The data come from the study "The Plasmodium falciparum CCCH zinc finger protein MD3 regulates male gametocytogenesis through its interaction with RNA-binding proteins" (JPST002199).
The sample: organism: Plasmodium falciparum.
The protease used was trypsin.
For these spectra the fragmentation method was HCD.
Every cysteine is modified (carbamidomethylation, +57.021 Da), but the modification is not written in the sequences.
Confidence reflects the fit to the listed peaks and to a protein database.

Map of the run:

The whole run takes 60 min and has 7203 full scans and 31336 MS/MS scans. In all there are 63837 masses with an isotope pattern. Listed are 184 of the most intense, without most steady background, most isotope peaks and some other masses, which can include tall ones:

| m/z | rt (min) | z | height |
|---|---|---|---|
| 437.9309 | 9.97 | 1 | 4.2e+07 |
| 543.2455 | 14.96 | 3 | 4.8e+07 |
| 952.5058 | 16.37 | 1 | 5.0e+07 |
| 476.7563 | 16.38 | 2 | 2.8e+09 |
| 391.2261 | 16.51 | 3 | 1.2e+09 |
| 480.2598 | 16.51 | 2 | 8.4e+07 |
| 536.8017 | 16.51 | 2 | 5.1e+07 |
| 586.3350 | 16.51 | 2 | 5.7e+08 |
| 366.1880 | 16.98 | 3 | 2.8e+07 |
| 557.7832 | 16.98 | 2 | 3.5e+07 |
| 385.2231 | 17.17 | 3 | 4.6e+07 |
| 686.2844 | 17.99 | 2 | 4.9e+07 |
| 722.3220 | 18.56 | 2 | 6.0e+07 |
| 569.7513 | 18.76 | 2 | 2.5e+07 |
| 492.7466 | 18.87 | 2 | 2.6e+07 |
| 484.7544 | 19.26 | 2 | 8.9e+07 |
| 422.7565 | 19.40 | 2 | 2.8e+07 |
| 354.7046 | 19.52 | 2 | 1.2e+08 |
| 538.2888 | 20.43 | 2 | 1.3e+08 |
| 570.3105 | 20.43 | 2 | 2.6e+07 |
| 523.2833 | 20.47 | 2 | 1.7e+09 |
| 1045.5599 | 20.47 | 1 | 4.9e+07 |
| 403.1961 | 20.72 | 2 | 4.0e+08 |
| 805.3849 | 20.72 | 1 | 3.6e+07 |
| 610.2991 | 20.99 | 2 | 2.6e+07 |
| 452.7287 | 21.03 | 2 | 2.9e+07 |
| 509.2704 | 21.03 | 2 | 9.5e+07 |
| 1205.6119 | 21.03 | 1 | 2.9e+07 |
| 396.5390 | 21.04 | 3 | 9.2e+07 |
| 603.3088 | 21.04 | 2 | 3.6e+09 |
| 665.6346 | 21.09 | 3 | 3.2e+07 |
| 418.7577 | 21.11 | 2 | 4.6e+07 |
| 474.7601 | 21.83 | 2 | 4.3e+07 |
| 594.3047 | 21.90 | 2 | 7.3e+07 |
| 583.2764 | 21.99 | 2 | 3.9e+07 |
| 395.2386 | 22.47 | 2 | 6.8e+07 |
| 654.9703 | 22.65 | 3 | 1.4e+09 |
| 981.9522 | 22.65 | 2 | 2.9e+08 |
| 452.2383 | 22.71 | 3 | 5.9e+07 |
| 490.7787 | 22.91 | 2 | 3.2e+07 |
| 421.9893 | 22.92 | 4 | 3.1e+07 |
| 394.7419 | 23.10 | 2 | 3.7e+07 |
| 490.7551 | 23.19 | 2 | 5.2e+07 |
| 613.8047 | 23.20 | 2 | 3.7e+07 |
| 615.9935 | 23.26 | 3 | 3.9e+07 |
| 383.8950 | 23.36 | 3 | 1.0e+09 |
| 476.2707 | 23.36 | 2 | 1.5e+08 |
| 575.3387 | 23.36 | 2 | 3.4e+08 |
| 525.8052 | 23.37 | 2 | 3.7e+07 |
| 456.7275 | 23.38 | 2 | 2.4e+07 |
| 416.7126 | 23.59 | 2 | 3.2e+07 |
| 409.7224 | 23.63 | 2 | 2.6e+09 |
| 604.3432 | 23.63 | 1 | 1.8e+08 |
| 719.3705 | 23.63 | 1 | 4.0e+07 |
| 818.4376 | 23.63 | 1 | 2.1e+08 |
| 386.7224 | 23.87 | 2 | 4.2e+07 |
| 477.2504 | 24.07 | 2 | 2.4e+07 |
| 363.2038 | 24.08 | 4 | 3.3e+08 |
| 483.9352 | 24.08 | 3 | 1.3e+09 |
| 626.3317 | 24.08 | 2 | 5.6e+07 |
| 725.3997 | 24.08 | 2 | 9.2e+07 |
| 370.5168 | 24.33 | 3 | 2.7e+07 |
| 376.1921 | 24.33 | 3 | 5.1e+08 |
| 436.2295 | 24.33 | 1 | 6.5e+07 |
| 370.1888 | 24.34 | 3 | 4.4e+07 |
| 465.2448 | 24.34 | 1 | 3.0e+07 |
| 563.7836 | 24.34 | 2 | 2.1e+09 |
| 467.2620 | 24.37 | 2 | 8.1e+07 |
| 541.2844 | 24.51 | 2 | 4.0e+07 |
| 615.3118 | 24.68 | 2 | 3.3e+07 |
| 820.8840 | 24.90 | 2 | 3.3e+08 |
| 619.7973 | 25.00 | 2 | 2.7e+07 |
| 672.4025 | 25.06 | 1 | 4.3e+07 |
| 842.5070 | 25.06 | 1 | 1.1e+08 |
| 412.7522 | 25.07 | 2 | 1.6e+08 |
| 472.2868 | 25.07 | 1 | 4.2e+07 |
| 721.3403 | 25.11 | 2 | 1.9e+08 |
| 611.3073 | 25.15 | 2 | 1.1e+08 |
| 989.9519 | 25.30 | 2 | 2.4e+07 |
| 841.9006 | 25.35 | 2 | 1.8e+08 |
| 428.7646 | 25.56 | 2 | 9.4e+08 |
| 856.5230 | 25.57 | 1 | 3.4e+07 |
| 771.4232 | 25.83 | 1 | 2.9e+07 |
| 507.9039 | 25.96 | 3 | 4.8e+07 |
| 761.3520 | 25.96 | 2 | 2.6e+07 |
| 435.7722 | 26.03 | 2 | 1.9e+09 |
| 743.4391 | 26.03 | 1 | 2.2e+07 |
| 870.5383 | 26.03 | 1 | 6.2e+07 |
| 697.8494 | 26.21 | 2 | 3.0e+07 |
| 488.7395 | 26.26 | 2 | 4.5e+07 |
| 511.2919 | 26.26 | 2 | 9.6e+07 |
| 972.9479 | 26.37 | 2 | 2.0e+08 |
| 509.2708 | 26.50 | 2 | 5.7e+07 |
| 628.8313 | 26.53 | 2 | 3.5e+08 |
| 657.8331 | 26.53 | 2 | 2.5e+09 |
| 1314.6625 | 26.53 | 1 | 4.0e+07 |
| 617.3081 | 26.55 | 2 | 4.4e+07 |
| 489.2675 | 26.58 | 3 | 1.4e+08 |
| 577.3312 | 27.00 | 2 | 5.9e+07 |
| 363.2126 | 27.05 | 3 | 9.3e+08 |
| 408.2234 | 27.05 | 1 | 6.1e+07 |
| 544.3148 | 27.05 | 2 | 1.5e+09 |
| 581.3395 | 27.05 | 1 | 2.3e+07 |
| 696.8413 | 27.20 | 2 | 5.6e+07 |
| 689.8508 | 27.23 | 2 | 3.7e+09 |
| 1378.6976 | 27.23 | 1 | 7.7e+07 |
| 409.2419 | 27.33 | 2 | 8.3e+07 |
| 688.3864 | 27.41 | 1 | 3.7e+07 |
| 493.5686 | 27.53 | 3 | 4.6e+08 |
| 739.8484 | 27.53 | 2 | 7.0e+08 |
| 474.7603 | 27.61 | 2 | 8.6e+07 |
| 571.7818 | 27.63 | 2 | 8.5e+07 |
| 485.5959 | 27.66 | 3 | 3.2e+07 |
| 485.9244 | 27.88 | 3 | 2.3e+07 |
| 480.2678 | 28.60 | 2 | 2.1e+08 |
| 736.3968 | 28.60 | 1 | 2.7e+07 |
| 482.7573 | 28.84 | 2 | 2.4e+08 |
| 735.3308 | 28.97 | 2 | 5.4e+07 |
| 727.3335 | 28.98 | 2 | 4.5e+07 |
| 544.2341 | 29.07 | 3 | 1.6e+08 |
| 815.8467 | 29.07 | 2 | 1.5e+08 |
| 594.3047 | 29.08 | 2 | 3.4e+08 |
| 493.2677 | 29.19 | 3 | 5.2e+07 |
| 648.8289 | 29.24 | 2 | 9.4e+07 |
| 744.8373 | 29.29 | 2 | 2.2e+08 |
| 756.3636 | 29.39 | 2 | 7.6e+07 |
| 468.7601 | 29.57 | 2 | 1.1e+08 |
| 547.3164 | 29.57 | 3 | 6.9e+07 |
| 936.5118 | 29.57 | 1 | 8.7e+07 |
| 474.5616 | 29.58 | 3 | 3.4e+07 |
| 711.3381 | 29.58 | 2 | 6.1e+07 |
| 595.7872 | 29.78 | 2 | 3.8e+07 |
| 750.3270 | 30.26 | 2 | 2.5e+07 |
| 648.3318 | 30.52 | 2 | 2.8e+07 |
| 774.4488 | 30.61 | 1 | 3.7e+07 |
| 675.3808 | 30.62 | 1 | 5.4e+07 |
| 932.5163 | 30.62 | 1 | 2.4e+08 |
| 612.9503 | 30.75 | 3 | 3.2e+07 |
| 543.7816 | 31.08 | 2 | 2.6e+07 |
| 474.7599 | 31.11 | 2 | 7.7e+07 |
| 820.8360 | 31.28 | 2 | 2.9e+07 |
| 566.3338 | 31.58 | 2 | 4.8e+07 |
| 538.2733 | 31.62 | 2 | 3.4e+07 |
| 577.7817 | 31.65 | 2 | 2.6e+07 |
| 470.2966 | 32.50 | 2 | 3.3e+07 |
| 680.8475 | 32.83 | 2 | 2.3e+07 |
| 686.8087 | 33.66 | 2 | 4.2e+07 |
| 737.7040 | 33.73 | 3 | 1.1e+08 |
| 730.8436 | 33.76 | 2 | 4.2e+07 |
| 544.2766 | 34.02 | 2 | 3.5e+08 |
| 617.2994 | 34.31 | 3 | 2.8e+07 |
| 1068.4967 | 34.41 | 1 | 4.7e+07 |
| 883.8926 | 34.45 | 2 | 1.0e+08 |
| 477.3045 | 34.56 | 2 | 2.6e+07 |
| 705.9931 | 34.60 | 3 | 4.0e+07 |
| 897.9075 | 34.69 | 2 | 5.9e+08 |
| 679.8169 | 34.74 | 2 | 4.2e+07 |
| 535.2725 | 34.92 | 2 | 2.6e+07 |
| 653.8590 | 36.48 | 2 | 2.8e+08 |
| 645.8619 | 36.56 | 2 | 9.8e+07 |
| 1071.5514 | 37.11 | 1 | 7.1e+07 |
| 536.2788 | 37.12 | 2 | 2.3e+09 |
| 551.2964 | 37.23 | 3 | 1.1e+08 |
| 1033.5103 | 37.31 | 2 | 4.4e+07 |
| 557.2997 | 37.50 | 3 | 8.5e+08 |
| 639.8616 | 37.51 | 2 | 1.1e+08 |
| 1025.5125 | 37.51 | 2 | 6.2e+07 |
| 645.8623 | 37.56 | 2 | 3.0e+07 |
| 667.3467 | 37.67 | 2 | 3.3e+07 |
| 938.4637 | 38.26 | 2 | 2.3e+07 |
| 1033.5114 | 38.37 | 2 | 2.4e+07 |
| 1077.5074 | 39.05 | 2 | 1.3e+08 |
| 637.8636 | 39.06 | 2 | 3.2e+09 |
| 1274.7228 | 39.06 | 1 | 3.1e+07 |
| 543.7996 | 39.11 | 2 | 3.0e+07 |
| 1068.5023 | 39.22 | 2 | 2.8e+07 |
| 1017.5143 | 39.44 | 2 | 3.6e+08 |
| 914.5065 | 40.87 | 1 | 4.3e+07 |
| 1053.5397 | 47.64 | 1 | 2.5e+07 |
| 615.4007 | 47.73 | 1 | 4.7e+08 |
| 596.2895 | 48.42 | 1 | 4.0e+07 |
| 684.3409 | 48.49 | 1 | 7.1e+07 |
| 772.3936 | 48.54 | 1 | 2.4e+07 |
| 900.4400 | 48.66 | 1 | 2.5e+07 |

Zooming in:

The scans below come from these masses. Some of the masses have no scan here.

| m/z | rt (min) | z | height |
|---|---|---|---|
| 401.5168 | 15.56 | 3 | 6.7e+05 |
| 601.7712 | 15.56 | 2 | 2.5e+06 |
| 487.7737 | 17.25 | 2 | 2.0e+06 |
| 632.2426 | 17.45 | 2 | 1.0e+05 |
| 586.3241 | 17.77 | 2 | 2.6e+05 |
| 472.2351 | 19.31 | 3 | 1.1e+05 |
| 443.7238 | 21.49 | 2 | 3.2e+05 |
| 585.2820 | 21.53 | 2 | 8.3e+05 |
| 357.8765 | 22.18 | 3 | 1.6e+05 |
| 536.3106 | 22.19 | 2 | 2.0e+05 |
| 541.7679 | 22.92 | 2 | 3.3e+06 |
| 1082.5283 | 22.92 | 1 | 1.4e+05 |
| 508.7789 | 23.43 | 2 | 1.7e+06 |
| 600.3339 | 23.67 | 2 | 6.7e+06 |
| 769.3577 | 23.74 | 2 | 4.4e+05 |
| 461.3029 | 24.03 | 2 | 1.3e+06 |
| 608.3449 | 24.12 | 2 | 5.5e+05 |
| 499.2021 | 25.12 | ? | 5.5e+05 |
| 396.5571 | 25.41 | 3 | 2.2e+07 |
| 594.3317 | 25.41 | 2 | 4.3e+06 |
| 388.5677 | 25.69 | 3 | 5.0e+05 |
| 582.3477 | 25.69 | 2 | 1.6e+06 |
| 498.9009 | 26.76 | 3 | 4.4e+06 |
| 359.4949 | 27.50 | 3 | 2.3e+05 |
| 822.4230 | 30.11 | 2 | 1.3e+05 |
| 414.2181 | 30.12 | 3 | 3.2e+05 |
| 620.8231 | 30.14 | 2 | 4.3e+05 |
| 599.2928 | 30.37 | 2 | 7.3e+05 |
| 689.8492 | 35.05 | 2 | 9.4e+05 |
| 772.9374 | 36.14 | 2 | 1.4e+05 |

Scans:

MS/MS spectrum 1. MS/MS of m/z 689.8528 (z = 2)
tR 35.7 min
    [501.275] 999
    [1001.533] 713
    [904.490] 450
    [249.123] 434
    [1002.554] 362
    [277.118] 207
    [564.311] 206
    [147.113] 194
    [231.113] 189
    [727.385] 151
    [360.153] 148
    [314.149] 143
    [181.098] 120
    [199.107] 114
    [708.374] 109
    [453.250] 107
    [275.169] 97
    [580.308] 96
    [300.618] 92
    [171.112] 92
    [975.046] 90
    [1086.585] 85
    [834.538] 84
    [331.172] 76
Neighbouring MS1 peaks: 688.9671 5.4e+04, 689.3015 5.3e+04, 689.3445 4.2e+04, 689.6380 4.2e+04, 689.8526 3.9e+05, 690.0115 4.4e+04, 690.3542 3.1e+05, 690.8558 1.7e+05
Candidate peptides:
1. EFTPPVQAAYQK	confident
Assigned peaks: 147.113 is y1; 275.169 is y2; 580.308 is y5; 708.374 is y6; 904.490 is y8; 1001.533 is y9; 501.275 is y9²⁺; 277.118 is b2; 360.153 is b3-H2O; 249.123 is a2; 171.112 is internal TP-CO; 181.098 is internal TP-H2O; 199.107 is internal TP; 564.311 is internal PPVQAA

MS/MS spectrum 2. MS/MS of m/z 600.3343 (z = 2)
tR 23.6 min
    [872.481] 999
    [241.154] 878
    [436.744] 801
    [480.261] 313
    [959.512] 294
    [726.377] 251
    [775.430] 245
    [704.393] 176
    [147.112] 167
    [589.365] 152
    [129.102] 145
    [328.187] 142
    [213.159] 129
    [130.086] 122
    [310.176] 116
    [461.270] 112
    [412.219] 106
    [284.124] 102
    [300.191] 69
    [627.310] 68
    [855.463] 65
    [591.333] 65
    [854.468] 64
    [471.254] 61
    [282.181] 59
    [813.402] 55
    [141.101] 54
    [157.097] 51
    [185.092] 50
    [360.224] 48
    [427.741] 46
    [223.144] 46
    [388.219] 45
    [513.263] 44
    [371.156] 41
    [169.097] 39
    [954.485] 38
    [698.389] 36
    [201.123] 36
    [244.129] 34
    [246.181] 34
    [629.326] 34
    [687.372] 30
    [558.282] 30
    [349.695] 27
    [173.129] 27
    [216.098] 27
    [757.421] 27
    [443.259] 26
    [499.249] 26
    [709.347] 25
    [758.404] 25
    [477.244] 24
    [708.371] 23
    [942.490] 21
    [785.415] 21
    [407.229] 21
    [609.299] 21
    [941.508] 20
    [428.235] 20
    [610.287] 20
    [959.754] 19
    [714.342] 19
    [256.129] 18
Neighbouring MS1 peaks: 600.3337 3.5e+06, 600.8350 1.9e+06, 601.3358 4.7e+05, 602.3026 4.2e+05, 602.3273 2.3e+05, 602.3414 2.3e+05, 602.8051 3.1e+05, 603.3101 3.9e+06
Candidate peptides:
1. VDLKGPQTDVK	probable
Assigned peaks: 147.112 is y1; 246.181 is y2; 687.372 is y6; 872.481 is y8; 436.744 is y8²⁺; 328.187 is b3; 954.485 is b9; 129.102 is y1-H2O; 130.086 is y1-NH3; 726.377 is y7-H2O; 854.468 is y8-H2O; 855.463 is y8-NH3; 427.741 is y8-H2O²⁺; 428.235 is y8-NH3²⁺; 310.176 is b3-H2O; 300.191 is a3; 591.333 is prec-H2O²⁺

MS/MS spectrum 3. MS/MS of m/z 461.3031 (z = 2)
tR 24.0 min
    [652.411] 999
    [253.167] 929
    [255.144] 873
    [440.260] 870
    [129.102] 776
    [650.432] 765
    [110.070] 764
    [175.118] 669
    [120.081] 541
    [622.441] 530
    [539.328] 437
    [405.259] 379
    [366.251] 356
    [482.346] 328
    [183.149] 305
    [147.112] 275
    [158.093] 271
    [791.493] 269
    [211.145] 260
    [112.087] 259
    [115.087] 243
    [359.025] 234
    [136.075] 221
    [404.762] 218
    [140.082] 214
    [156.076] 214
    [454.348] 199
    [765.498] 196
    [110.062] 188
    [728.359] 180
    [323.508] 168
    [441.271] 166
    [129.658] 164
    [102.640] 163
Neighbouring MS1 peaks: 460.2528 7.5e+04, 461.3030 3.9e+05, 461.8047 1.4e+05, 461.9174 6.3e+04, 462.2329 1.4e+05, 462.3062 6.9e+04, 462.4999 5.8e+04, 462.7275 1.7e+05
Candidate peptides:
1. IRLVPAPR	confident
Assigned peaks: 175.118 is y1; 440.260 is y4; 539.328 is y5; 652.411 is y6; 404.762 is y7²⁺; 482.346 is b4; 650.432 is b6; 158.093 is y1-NH3; 255.144 is y2-NH3; 791.493 is y7-NH3; 253.167 is b2-NH3; 366.251 is b3-NH3; 454.348 is a4; 622.441 is a6; 112.087 is imm. R-NH3

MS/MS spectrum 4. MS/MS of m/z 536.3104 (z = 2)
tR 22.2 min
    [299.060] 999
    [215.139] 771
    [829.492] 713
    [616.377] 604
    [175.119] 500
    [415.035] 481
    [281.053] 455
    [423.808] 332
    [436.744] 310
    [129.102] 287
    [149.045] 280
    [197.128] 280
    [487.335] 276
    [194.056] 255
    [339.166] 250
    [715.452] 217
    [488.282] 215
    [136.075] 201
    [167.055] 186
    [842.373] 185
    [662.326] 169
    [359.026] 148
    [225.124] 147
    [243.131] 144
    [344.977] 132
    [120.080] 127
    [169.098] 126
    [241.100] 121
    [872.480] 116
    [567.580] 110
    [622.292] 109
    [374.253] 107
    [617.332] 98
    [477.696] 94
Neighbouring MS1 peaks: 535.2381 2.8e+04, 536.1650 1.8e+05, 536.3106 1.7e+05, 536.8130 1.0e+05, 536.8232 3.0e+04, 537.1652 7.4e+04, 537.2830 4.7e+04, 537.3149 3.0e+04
Candidate peptides:
1. EINVEIAKR	confident
Assigned peaks: 175.119 is y1; 374.253 is y3; 487.335 is y4; 616.377 is y5; 715.452 is y6; 829.492 is y7; 243.131 is b2; 225.124 is b2-H2O; 339.166 is b3-H2O; 215.139 is a2

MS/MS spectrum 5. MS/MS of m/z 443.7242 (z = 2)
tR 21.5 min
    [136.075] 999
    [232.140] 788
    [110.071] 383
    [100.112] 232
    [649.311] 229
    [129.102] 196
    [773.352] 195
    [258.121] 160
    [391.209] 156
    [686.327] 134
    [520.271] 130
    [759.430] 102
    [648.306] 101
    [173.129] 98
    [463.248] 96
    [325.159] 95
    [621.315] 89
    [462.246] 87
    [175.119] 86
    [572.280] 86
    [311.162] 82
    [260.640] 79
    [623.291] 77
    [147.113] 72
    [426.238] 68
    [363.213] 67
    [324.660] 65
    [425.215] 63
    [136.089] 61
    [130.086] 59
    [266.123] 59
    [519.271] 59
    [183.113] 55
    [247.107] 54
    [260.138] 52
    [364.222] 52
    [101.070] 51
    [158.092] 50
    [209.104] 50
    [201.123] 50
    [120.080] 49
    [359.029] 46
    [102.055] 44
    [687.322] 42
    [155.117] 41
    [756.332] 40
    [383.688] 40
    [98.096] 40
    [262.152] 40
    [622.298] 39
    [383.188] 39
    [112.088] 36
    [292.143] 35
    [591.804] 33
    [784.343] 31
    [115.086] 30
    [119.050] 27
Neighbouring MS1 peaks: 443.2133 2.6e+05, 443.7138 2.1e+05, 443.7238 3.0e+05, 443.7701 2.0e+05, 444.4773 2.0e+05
Candidate peptides:
1. LSNFYSR	confident
Assigned peaks: 175.119 is y1; 262.152 is y2; 425.215 is y3; 572.280 is y4; 686.327 is y5; 773.352 is y6; 201.123 is b2; 158.092 is y1-NH3; 756.332 is y6-NH3; 183.113 is b2-H2O; 173.129 is a2; 112.088 is imm. R-NH3; 120.080 is imm. F; 136.075 is imm. Y

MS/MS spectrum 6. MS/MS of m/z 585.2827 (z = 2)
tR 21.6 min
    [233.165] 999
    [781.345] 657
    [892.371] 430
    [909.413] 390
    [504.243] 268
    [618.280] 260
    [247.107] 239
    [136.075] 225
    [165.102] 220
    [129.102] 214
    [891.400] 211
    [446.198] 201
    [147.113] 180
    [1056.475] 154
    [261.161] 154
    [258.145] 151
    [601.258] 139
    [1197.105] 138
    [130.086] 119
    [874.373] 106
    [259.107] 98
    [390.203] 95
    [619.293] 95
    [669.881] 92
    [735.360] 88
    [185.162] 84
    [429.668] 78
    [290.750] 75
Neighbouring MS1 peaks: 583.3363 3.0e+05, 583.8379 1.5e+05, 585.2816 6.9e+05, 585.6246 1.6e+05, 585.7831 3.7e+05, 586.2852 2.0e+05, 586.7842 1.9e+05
Candidate peptides:
1. LFQYNNNEK	confident
Assigned peaks: 147.113 is y1; 390.203 is y3; 504.243 is y4; 618.280 is y5; 781.345 is y6; 909.413 is y7; 1056.475 is y8; 261.161 is b2; 129.102 is y1-H2O; 130.086 is y1-NH3; 258.145 is y2-H2O; 601.258 is y5-NH3; 891.400 is y7-H2O; 892.371 is y7-NH3; 446.198 is y7-H2O²⁺; 233.165 is a2; 136.075 is imm. Y

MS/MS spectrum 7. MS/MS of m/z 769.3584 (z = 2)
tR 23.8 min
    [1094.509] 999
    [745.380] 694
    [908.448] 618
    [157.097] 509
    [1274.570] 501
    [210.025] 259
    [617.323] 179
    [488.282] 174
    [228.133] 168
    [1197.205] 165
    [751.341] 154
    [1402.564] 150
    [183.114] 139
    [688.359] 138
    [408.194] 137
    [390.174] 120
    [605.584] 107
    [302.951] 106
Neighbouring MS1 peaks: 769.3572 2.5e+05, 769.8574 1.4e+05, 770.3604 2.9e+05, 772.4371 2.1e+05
Candidate peptides: unknown

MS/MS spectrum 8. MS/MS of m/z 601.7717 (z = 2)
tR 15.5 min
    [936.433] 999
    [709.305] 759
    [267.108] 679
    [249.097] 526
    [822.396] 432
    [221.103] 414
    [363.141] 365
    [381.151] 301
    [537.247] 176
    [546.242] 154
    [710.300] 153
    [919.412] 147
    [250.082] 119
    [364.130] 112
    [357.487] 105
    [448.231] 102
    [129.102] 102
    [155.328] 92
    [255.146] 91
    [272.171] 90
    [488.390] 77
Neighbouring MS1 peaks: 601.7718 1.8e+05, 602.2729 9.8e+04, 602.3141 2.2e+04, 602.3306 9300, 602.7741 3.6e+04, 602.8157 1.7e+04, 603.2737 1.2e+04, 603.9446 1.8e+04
Candidate peptides:
1. EHNIYNCPR	confident
Assigned peaks: 272.171 is y2; 546.242 is y4; 709.305 is y5; 822.396 is y6; 936.433 is y7; 537.247 is y8²⁺; 267.108 is b2; 381.151 is b3; 255.146 is y2-NH3; 919.412 is y7-NH3; 249.097 is b2-H2O; 363.141 is b3-H2O

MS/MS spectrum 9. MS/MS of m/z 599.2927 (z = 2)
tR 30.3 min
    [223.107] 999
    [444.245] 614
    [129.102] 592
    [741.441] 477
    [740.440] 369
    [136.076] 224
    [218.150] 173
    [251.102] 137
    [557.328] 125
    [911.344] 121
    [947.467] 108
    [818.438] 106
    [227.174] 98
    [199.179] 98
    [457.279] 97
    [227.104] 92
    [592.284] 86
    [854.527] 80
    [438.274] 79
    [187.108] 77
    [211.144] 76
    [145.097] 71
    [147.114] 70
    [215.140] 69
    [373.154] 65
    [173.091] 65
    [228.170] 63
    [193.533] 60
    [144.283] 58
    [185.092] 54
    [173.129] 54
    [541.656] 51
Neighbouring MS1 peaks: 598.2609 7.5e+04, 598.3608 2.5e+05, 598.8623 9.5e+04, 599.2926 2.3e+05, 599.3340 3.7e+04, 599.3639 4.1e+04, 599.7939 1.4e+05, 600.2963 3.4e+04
Candidate peptides:
1. SYENFLPEAK	confident
Assigned peaks: 147.114 is y1; 218.150 is y2; 444.245 is y4; 557.328 is y5; 818.438 is y7; 251.102 is b2; 129.102 is y1-H2O; 223.107 is a2; 211.144 is internal LP; 227.104 is internal PE; 136.076 is imm. Y

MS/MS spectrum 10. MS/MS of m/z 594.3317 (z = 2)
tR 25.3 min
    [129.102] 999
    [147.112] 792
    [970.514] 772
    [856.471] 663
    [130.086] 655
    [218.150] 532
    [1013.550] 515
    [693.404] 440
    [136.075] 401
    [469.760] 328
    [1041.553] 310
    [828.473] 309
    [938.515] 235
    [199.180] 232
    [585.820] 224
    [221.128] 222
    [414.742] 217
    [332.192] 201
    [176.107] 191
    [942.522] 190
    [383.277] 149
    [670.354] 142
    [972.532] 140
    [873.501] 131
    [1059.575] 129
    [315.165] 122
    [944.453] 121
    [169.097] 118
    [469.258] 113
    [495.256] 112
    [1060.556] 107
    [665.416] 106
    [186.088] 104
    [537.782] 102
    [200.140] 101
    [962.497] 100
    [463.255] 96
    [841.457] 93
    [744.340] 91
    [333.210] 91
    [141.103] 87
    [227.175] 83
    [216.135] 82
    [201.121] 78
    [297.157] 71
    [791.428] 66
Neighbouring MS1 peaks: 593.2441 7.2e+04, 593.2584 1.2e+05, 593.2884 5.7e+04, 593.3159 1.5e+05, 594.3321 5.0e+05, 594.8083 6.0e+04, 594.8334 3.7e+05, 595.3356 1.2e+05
Candidate peptides:
1. IIRYFYNAK	confident
Assigned peaks: 147.112 is y1; 218.150 is y2; 332.192 is y3; 495.256 is y4; 227.175 is b2; 383.277 is b3; 693.404 is b5; 856.471 is b6; 970.514 is b7; 1041.553 is b8; 129.102 is y1-H2O; 130.086 is y1-NH3; 200.140 is y2-H2O; 201.121 is y2-NH3; 315.165 is y3-NH3; 944.453 is y7-NH3; 199.180 is a2; 665.416 is a5; 828.473 is a6; 942.522 is a7; 1013.550 is a8; 585.820 is prec-NH3²⁺; 186.088 is internal NA; 136.075 is imm. Y

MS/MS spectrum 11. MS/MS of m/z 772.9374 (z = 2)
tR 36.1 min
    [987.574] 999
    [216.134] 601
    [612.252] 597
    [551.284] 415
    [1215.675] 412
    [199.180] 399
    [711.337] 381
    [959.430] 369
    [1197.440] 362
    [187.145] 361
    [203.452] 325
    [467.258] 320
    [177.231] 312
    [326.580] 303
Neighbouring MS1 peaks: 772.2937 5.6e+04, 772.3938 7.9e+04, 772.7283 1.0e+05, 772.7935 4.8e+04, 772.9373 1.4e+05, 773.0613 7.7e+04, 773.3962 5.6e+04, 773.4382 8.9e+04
Candidate peptides:
1. SKNIDPLLLEQFK	probable
Assigned peaks: 551.284 is y4; 987.574 is y8; 1215.675 is y10; 216.134 is b2

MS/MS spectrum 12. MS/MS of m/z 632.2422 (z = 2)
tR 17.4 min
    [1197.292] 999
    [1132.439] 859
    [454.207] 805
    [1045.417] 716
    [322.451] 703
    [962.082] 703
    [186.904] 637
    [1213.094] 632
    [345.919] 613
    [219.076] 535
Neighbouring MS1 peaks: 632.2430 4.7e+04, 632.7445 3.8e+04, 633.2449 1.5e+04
Candidate peptides:
1. MSDTCSQCFK	probable
Assigned peaks: 454.207 is y3; 1045.417 is y8; 1132.439 is y9; 219.076 is b2

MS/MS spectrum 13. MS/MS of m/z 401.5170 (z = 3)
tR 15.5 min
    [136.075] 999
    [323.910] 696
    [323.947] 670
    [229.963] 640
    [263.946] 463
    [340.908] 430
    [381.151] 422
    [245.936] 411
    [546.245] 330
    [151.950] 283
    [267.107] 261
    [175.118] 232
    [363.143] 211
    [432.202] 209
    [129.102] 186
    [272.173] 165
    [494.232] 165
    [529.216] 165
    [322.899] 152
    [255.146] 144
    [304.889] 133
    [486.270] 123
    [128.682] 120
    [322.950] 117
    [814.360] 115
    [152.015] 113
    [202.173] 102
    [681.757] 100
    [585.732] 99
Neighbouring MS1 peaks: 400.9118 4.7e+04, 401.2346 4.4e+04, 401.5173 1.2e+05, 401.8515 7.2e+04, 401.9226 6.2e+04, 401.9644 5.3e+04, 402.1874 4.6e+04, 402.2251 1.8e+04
The same neutral mass as scan 8, in a different charge state and at about the same time. Shared peaks include that scan's b2, b3, y2 and y4.
Candidate peptides:
1. EHNIYNCPR	confident
Assigned peaks: 175.118 is y1; 272.173 is y2; 432.202 is y3; 546.245 is y4; 267.107 is b2; 381.151 is b3; 494.232 is b4; 255.146 is y2-NH3; 529.216 is y4-NH3; 363.143 is b3-H2O; 136.075 is imm. Y

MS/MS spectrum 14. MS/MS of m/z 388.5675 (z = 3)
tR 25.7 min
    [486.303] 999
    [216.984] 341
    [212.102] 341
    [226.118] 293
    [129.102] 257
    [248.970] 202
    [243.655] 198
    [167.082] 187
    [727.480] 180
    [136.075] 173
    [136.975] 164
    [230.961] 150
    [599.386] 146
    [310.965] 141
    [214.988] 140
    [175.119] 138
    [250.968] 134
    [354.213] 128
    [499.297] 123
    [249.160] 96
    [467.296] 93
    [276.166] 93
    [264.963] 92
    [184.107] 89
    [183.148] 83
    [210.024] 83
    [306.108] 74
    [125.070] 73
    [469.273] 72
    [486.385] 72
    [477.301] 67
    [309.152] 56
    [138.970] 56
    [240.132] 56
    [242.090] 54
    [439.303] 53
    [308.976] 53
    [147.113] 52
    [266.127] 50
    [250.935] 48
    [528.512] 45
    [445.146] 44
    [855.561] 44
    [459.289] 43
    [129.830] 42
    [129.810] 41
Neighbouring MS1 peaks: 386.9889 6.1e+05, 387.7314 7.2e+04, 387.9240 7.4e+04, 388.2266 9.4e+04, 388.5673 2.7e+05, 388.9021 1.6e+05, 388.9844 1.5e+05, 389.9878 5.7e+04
Candidate peptides:
1. PNPQKLPITR	confident
Assigned peaks: 175.119 is y1; 276.166 is y2; 486.303 is y4; 243.655 is y4²⁺; 599.386 is y5; 727.480 is y6; 212.102 is b2; 309.152 is b3; 469.273 is y4-NH3; 184.107 is a2; 354.213 is internal PQK; 467.296 is internal PQKL

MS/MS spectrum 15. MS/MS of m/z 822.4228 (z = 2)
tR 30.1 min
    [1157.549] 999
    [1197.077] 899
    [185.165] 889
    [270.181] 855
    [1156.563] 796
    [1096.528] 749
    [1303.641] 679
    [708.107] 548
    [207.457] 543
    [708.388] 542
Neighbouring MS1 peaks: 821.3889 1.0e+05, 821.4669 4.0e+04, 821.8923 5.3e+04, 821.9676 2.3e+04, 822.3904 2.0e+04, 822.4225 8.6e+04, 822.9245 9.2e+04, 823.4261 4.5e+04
Candidate peptides:
1. [+42.0106]-VKAFSVYISMQNSK	possible
2. VK[+42.0106]AFSVYISMQNSK	unlikely
Assigned peaks, assuming the first: 1156.563 is y10; 1303.641 is y11; 270.181 is b2

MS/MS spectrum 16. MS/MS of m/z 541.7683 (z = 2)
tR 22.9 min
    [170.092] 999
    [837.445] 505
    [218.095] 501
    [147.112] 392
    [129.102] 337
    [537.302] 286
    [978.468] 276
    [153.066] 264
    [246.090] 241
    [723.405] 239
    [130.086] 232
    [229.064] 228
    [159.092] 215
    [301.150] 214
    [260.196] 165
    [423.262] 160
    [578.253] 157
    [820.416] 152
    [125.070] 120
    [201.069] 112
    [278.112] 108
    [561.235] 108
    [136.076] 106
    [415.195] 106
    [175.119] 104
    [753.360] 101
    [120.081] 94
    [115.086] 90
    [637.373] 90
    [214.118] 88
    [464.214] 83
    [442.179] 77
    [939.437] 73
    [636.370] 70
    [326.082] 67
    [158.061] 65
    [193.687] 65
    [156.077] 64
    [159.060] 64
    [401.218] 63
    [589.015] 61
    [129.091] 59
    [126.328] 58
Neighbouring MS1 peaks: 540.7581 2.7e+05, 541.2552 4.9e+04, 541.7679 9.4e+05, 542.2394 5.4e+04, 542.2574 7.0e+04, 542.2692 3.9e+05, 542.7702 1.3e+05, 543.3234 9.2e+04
Candidate peptides:
1. NMNSVNYIK	confident
Assigned peaks: 147.112 is y1; 260.196 is y2; 423.262 is y3; 537.302 is y4; 636.370 is y5; 723.405 is y6; 837.445 is y7; 246.090 is b2; 129.102 is y1-H2O; 130.086 is y1-NH3; 820.416 is y7-NH3; 229.064 is b2-NH3; 218.095 is a2; 214.118 is internal VN; 278.112 is internal NY; 301.150 is internal NSV; 415.195 is internal NSVN; 464.214 is internal SVNY; 136.076 is imm. Y

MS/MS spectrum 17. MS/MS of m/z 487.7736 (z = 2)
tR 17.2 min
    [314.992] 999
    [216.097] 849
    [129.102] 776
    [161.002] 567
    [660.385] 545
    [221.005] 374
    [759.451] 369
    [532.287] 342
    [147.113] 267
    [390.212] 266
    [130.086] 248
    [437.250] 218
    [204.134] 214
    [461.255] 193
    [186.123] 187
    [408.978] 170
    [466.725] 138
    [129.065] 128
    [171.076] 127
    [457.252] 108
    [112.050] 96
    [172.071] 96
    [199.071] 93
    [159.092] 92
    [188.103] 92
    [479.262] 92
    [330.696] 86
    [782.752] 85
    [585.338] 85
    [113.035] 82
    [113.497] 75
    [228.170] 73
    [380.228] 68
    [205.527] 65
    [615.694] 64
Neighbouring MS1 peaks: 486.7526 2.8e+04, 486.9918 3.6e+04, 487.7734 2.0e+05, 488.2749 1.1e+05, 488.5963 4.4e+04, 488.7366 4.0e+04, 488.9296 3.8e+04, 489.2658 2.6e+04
Candidate peptides:
1. TNVKAAWGK	confident
Assigned peaks: 147.113 is y1; 204.134 is y2; 390.212 is y3; 461.255 is y4; 532.287 is y5; 660.385 is y6; 330.696 is y6²⁺; 759.451 is y7; 380.228 is y7²⁺; 437.250 is y8²⁺; 216.097 is b2; 585.338 is b6; 129.102 is y1-H2O; 130.086 is y1-NH3; 186.123 is y2-H2O; 199.071 is b2-NH3; 188.103 is a2; 479.262 is prec-NH3²⁺; 228.170 is internal VK; 457.252 is internal KAAW; 159.092 is imm. W

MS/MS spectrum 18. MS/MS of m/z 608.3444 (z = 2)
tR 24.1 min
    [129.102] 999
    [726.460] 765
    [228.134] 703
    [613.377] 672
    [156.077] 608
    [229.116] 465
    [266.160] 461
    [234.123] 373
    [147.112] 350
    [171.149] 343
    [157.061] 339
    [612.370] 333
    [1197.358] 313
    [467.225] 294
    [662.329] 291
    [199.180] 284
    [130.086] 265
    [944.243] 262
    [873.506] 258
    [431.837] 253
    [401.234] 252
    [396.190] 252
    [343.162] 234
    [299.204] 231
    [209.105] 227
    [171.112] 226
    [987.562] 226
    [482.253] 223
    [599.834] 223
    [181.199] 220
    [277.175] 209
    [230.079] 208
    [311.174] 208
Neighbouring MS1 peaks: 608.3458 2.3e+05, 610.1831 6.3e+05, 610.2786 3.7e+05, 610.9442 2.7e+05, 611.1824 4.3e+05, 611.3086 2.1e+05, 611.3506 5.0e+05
Candidate peptides:
1. LDNFINRPVK	probable
Assigned peaks: 147.112 is y1; 613.377 is y5; 726.460 is y6; 987.562 is y8; 229.116 is b2; 343.162 is b3; 129.102 is y1-H2O; 130.086 is y1-NH3; 599.834 is prec-NH3²⁺

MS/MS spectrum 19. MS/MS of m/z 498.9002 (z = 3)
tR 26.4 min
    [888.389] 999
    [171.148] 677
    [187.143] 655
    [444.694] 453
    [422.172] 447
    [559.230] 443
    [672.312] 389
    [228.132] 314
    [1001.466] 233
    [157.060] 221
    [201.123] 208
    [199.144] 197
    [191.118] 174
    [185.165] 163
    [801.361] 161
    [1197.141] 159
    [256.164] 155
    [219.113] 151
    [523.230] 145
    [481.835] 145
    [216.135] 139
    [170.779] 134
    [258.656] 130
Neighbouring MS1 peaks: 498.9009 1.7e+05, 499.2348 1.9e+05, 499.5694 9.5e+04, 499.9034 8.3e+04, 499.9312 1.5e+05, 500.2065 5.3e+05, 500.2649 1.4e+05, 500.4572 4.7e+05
Candidate peptides: no peptide assigned
Seems to contain ions of: GTFADLSELHCDK, 3+, precursor 498.23. Ions: 422.172 is y3; 559.230 is y4; 672.312 is y5; 801.361 is y6; 888.389 is y7; 1001.466 is y8

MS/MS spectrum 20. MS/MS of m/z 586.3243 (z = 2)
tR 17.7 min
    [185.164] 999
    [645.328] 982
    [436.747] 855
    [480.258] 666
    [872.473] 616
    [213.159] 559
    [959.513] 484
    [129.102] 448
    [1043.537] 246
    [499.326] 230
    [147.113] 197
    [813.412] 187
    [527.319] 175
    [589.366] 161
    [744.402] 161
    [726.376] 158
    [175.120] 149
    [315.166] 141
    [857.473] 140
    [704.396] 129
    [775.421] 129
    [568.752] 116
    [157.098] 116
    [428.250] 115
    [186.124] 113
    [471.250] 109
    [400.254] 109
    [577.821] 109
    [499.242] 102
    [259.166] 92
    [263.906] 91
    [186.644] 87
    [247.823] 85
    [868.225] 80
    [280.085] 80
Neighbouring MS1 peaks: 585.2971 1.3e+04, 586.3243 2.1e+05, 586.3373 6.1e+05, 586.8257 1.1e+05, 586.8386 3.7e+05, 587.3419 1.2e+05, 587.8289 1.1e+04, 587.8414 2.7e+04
Candidate peptides:
1. KGELVPGTTNR	confident
Assigned peaks: 175.120 is y1; 645.328 is y6; 744.402 is y7; 857.473 is y8; 1043.537 is y10; 186.124 is b2; 315.166 is b3; 428.250 is b4; 527.319 is b5; 726.376 is y7-H2O; 400.254 is a4; 499.326 is a5; 577.821 is prec-NH3²⁺

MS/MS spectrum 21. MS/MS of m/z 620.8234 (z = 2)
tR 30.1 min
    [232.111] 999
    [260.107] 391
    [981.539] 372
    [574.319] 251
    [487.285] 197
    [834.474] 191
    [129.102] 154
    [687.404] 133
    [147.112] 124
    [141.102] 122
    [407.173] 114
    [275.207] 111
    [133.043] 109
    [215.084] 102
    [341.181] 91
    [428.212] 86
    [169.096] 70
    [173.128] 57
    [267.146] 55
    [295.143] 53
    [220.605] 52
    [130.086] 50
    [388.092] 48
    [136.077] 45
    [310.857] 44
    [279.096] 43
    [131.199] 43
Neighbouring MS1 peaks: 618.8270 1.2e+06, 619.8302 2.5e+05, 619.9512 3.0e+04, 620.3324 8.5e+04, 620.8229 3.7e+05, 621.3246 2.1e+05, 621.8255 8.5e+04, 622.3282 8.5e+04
Candidate peptides:
1. CVFFISPDKK	confident
Assigned peaks: 147.112 is y1; 275.207 is y2; 487.285 is y4; 574.319 is y5; 687.404 is y6; 834.474 is y7; 981.539 is y8; 260.107 is b2; 407.173 is b3; 129.102 is y1-H2O; 130.086 is y1-NH3; 133.043 is a1; 232.111 is a2; 267.146 is internal FF-CO; 295.143 is internal FF; 341.181 is internal PDK; 428.212 is internal SPDK

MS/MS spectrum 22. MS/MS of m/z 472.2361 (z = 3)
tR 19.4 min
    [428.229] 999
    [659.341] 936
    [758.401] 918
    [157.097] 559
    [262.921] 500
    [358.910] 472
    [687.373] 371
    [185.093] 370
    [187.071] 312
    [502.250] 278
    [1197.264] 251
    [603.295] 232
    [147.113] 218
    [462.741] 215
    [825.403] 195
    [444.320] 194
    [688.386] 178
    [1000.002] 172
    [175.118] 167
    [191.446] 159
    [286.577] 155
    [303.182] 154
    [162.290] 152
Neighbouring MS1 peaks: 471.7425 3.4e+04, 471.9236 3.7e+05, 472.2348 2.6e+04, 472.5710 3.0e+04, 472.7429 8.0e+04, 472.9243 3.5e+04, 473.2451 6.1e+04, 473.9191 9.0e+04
Candidate peptides: unidentified

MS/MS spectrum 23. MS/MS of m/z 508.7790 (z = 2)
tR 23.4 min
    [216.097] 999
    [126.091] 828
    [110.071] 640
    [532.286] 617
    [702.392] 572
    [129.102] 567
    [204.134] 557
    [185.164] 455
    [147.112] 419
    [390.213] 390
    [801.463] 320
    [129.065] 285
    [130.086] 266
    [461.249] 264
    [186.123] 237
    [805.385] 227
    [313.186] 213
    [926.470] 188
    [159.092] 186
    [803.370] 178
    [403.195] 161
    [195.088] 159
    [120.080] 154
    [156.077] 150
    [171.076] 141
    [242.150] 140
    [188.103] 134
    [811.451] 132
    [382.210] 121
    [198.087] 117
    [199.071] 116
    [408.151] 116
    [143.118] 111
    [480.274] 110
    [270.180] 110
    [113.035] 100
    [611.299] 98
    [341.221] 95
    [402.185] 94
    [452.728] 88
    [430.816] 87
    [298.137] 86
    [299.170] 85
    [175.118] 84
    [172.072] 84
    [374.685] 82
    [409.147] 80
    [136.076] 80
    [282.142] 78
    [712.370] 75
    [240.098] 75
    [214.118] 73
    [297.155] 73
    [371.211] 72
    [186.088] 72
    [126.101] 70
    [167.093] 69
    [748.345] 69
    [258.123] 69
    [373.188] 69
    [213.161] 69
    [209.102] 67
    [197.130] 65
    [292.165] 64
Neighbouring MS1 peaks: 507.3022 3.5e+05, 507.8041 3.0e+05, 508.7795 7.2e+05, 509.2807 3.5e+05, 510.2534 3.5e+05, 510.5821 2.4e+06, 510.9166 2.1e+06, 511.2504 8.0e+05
Relative to scan 17, the neutral mass is about 42.01 Da heavier. The peaks in common include scan 17's b2, y1, y2, y3, y4 and y5. Shifted by that mass: scan 17's y6 to 702.392, y7 to 801.463.
Candidate peptides:
1. TNVK[+42.0106]AAWGK	confident
Assigned peaks: 147.112 is y1; 204.134 is y2; 390.213 is y3; 461.249 is y4; 532.286 is y5; 702.392 is y6; 801.463 is y7; 216.097 is b2; 129.102 is y1-H2O; 130.086 is y1-NH3; 186.123 is y2-H2O; 373.188 is y3-NH3; 198.087 is b2-H2O; 199.071 is b2-NH3; 297.155 is b3-H2O; 298.137 is b3-NH3; 188.103 is a2; 214.118 is internal NV; 242.150 is internal K[+42.0106]A; 258.123 is internal AW; 270.180 is internal VK[+42.0106]; 313.186 is internal K[+42.0106]AA; 341.221 is internal VK[+42.0106]A; 126.091 is imm. K(ac)-NH3; 143.118 is imm. K(ac); 159.092 is imm. W

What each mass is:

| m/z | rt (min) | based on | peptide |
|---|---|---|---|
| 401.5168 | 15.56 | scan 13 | EHNIYNCPR |
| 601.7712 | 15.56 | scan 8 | EHNIYNCPR |
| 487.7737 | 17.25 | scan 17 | TNVKAAWGK |
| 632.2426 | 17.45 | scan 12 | MSDTCSQCFK |
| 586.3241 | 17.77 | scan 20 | KGELVPGTTNR |
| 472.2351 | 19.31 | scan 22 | unknown |
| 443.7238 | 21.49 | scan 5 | LSNFYSR |
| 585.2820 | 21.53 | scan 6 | LFQYNNNEK |
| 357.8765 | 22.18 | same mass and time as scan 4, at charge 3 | EINVEIAKR |
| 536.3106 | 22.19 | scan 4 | EINVEIAKR |
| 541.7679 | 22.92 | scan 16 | NMNSVNYIK |
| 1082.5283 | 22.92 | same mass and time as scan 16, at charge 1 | NMNSVNYIK |
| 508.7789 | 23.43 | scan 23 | TNVK[+42.0106]AAWGK |
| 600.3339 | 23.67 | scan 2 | VDLKGPQTDVK |
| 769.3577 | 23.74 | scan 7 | unknown |
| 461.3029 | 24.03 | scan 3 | IRLVPAPR |
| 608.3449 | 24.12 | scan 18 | LDNFINRPVK |
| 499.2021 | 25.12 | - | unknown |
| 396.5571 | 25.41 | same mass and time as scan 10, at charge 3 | IIRYFYNAK |
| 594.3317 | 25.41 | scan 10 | IIRYFYNAK |
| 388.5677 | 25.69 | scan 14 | PNPQKLPITR |
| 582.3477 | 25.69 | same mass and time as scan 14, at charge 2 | PNPQKLPITR |
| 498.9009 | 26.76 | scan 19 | unknown |
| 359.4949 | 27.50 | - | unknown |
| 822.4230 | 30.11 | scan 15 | [+42.0106]-VKAFSVYISMQNSK (only a guess) |
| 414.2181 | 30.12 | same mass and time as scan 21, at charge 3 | CVFFISPDKK |
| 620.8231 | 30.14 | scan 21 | CVFFISPDKK |
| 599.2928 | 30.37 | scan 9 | SYENFLPEAK |
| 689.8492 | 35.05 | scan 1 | EFTPPVQAAYQK |
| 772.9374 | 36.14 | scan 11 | SKNIDPLLLEQFK |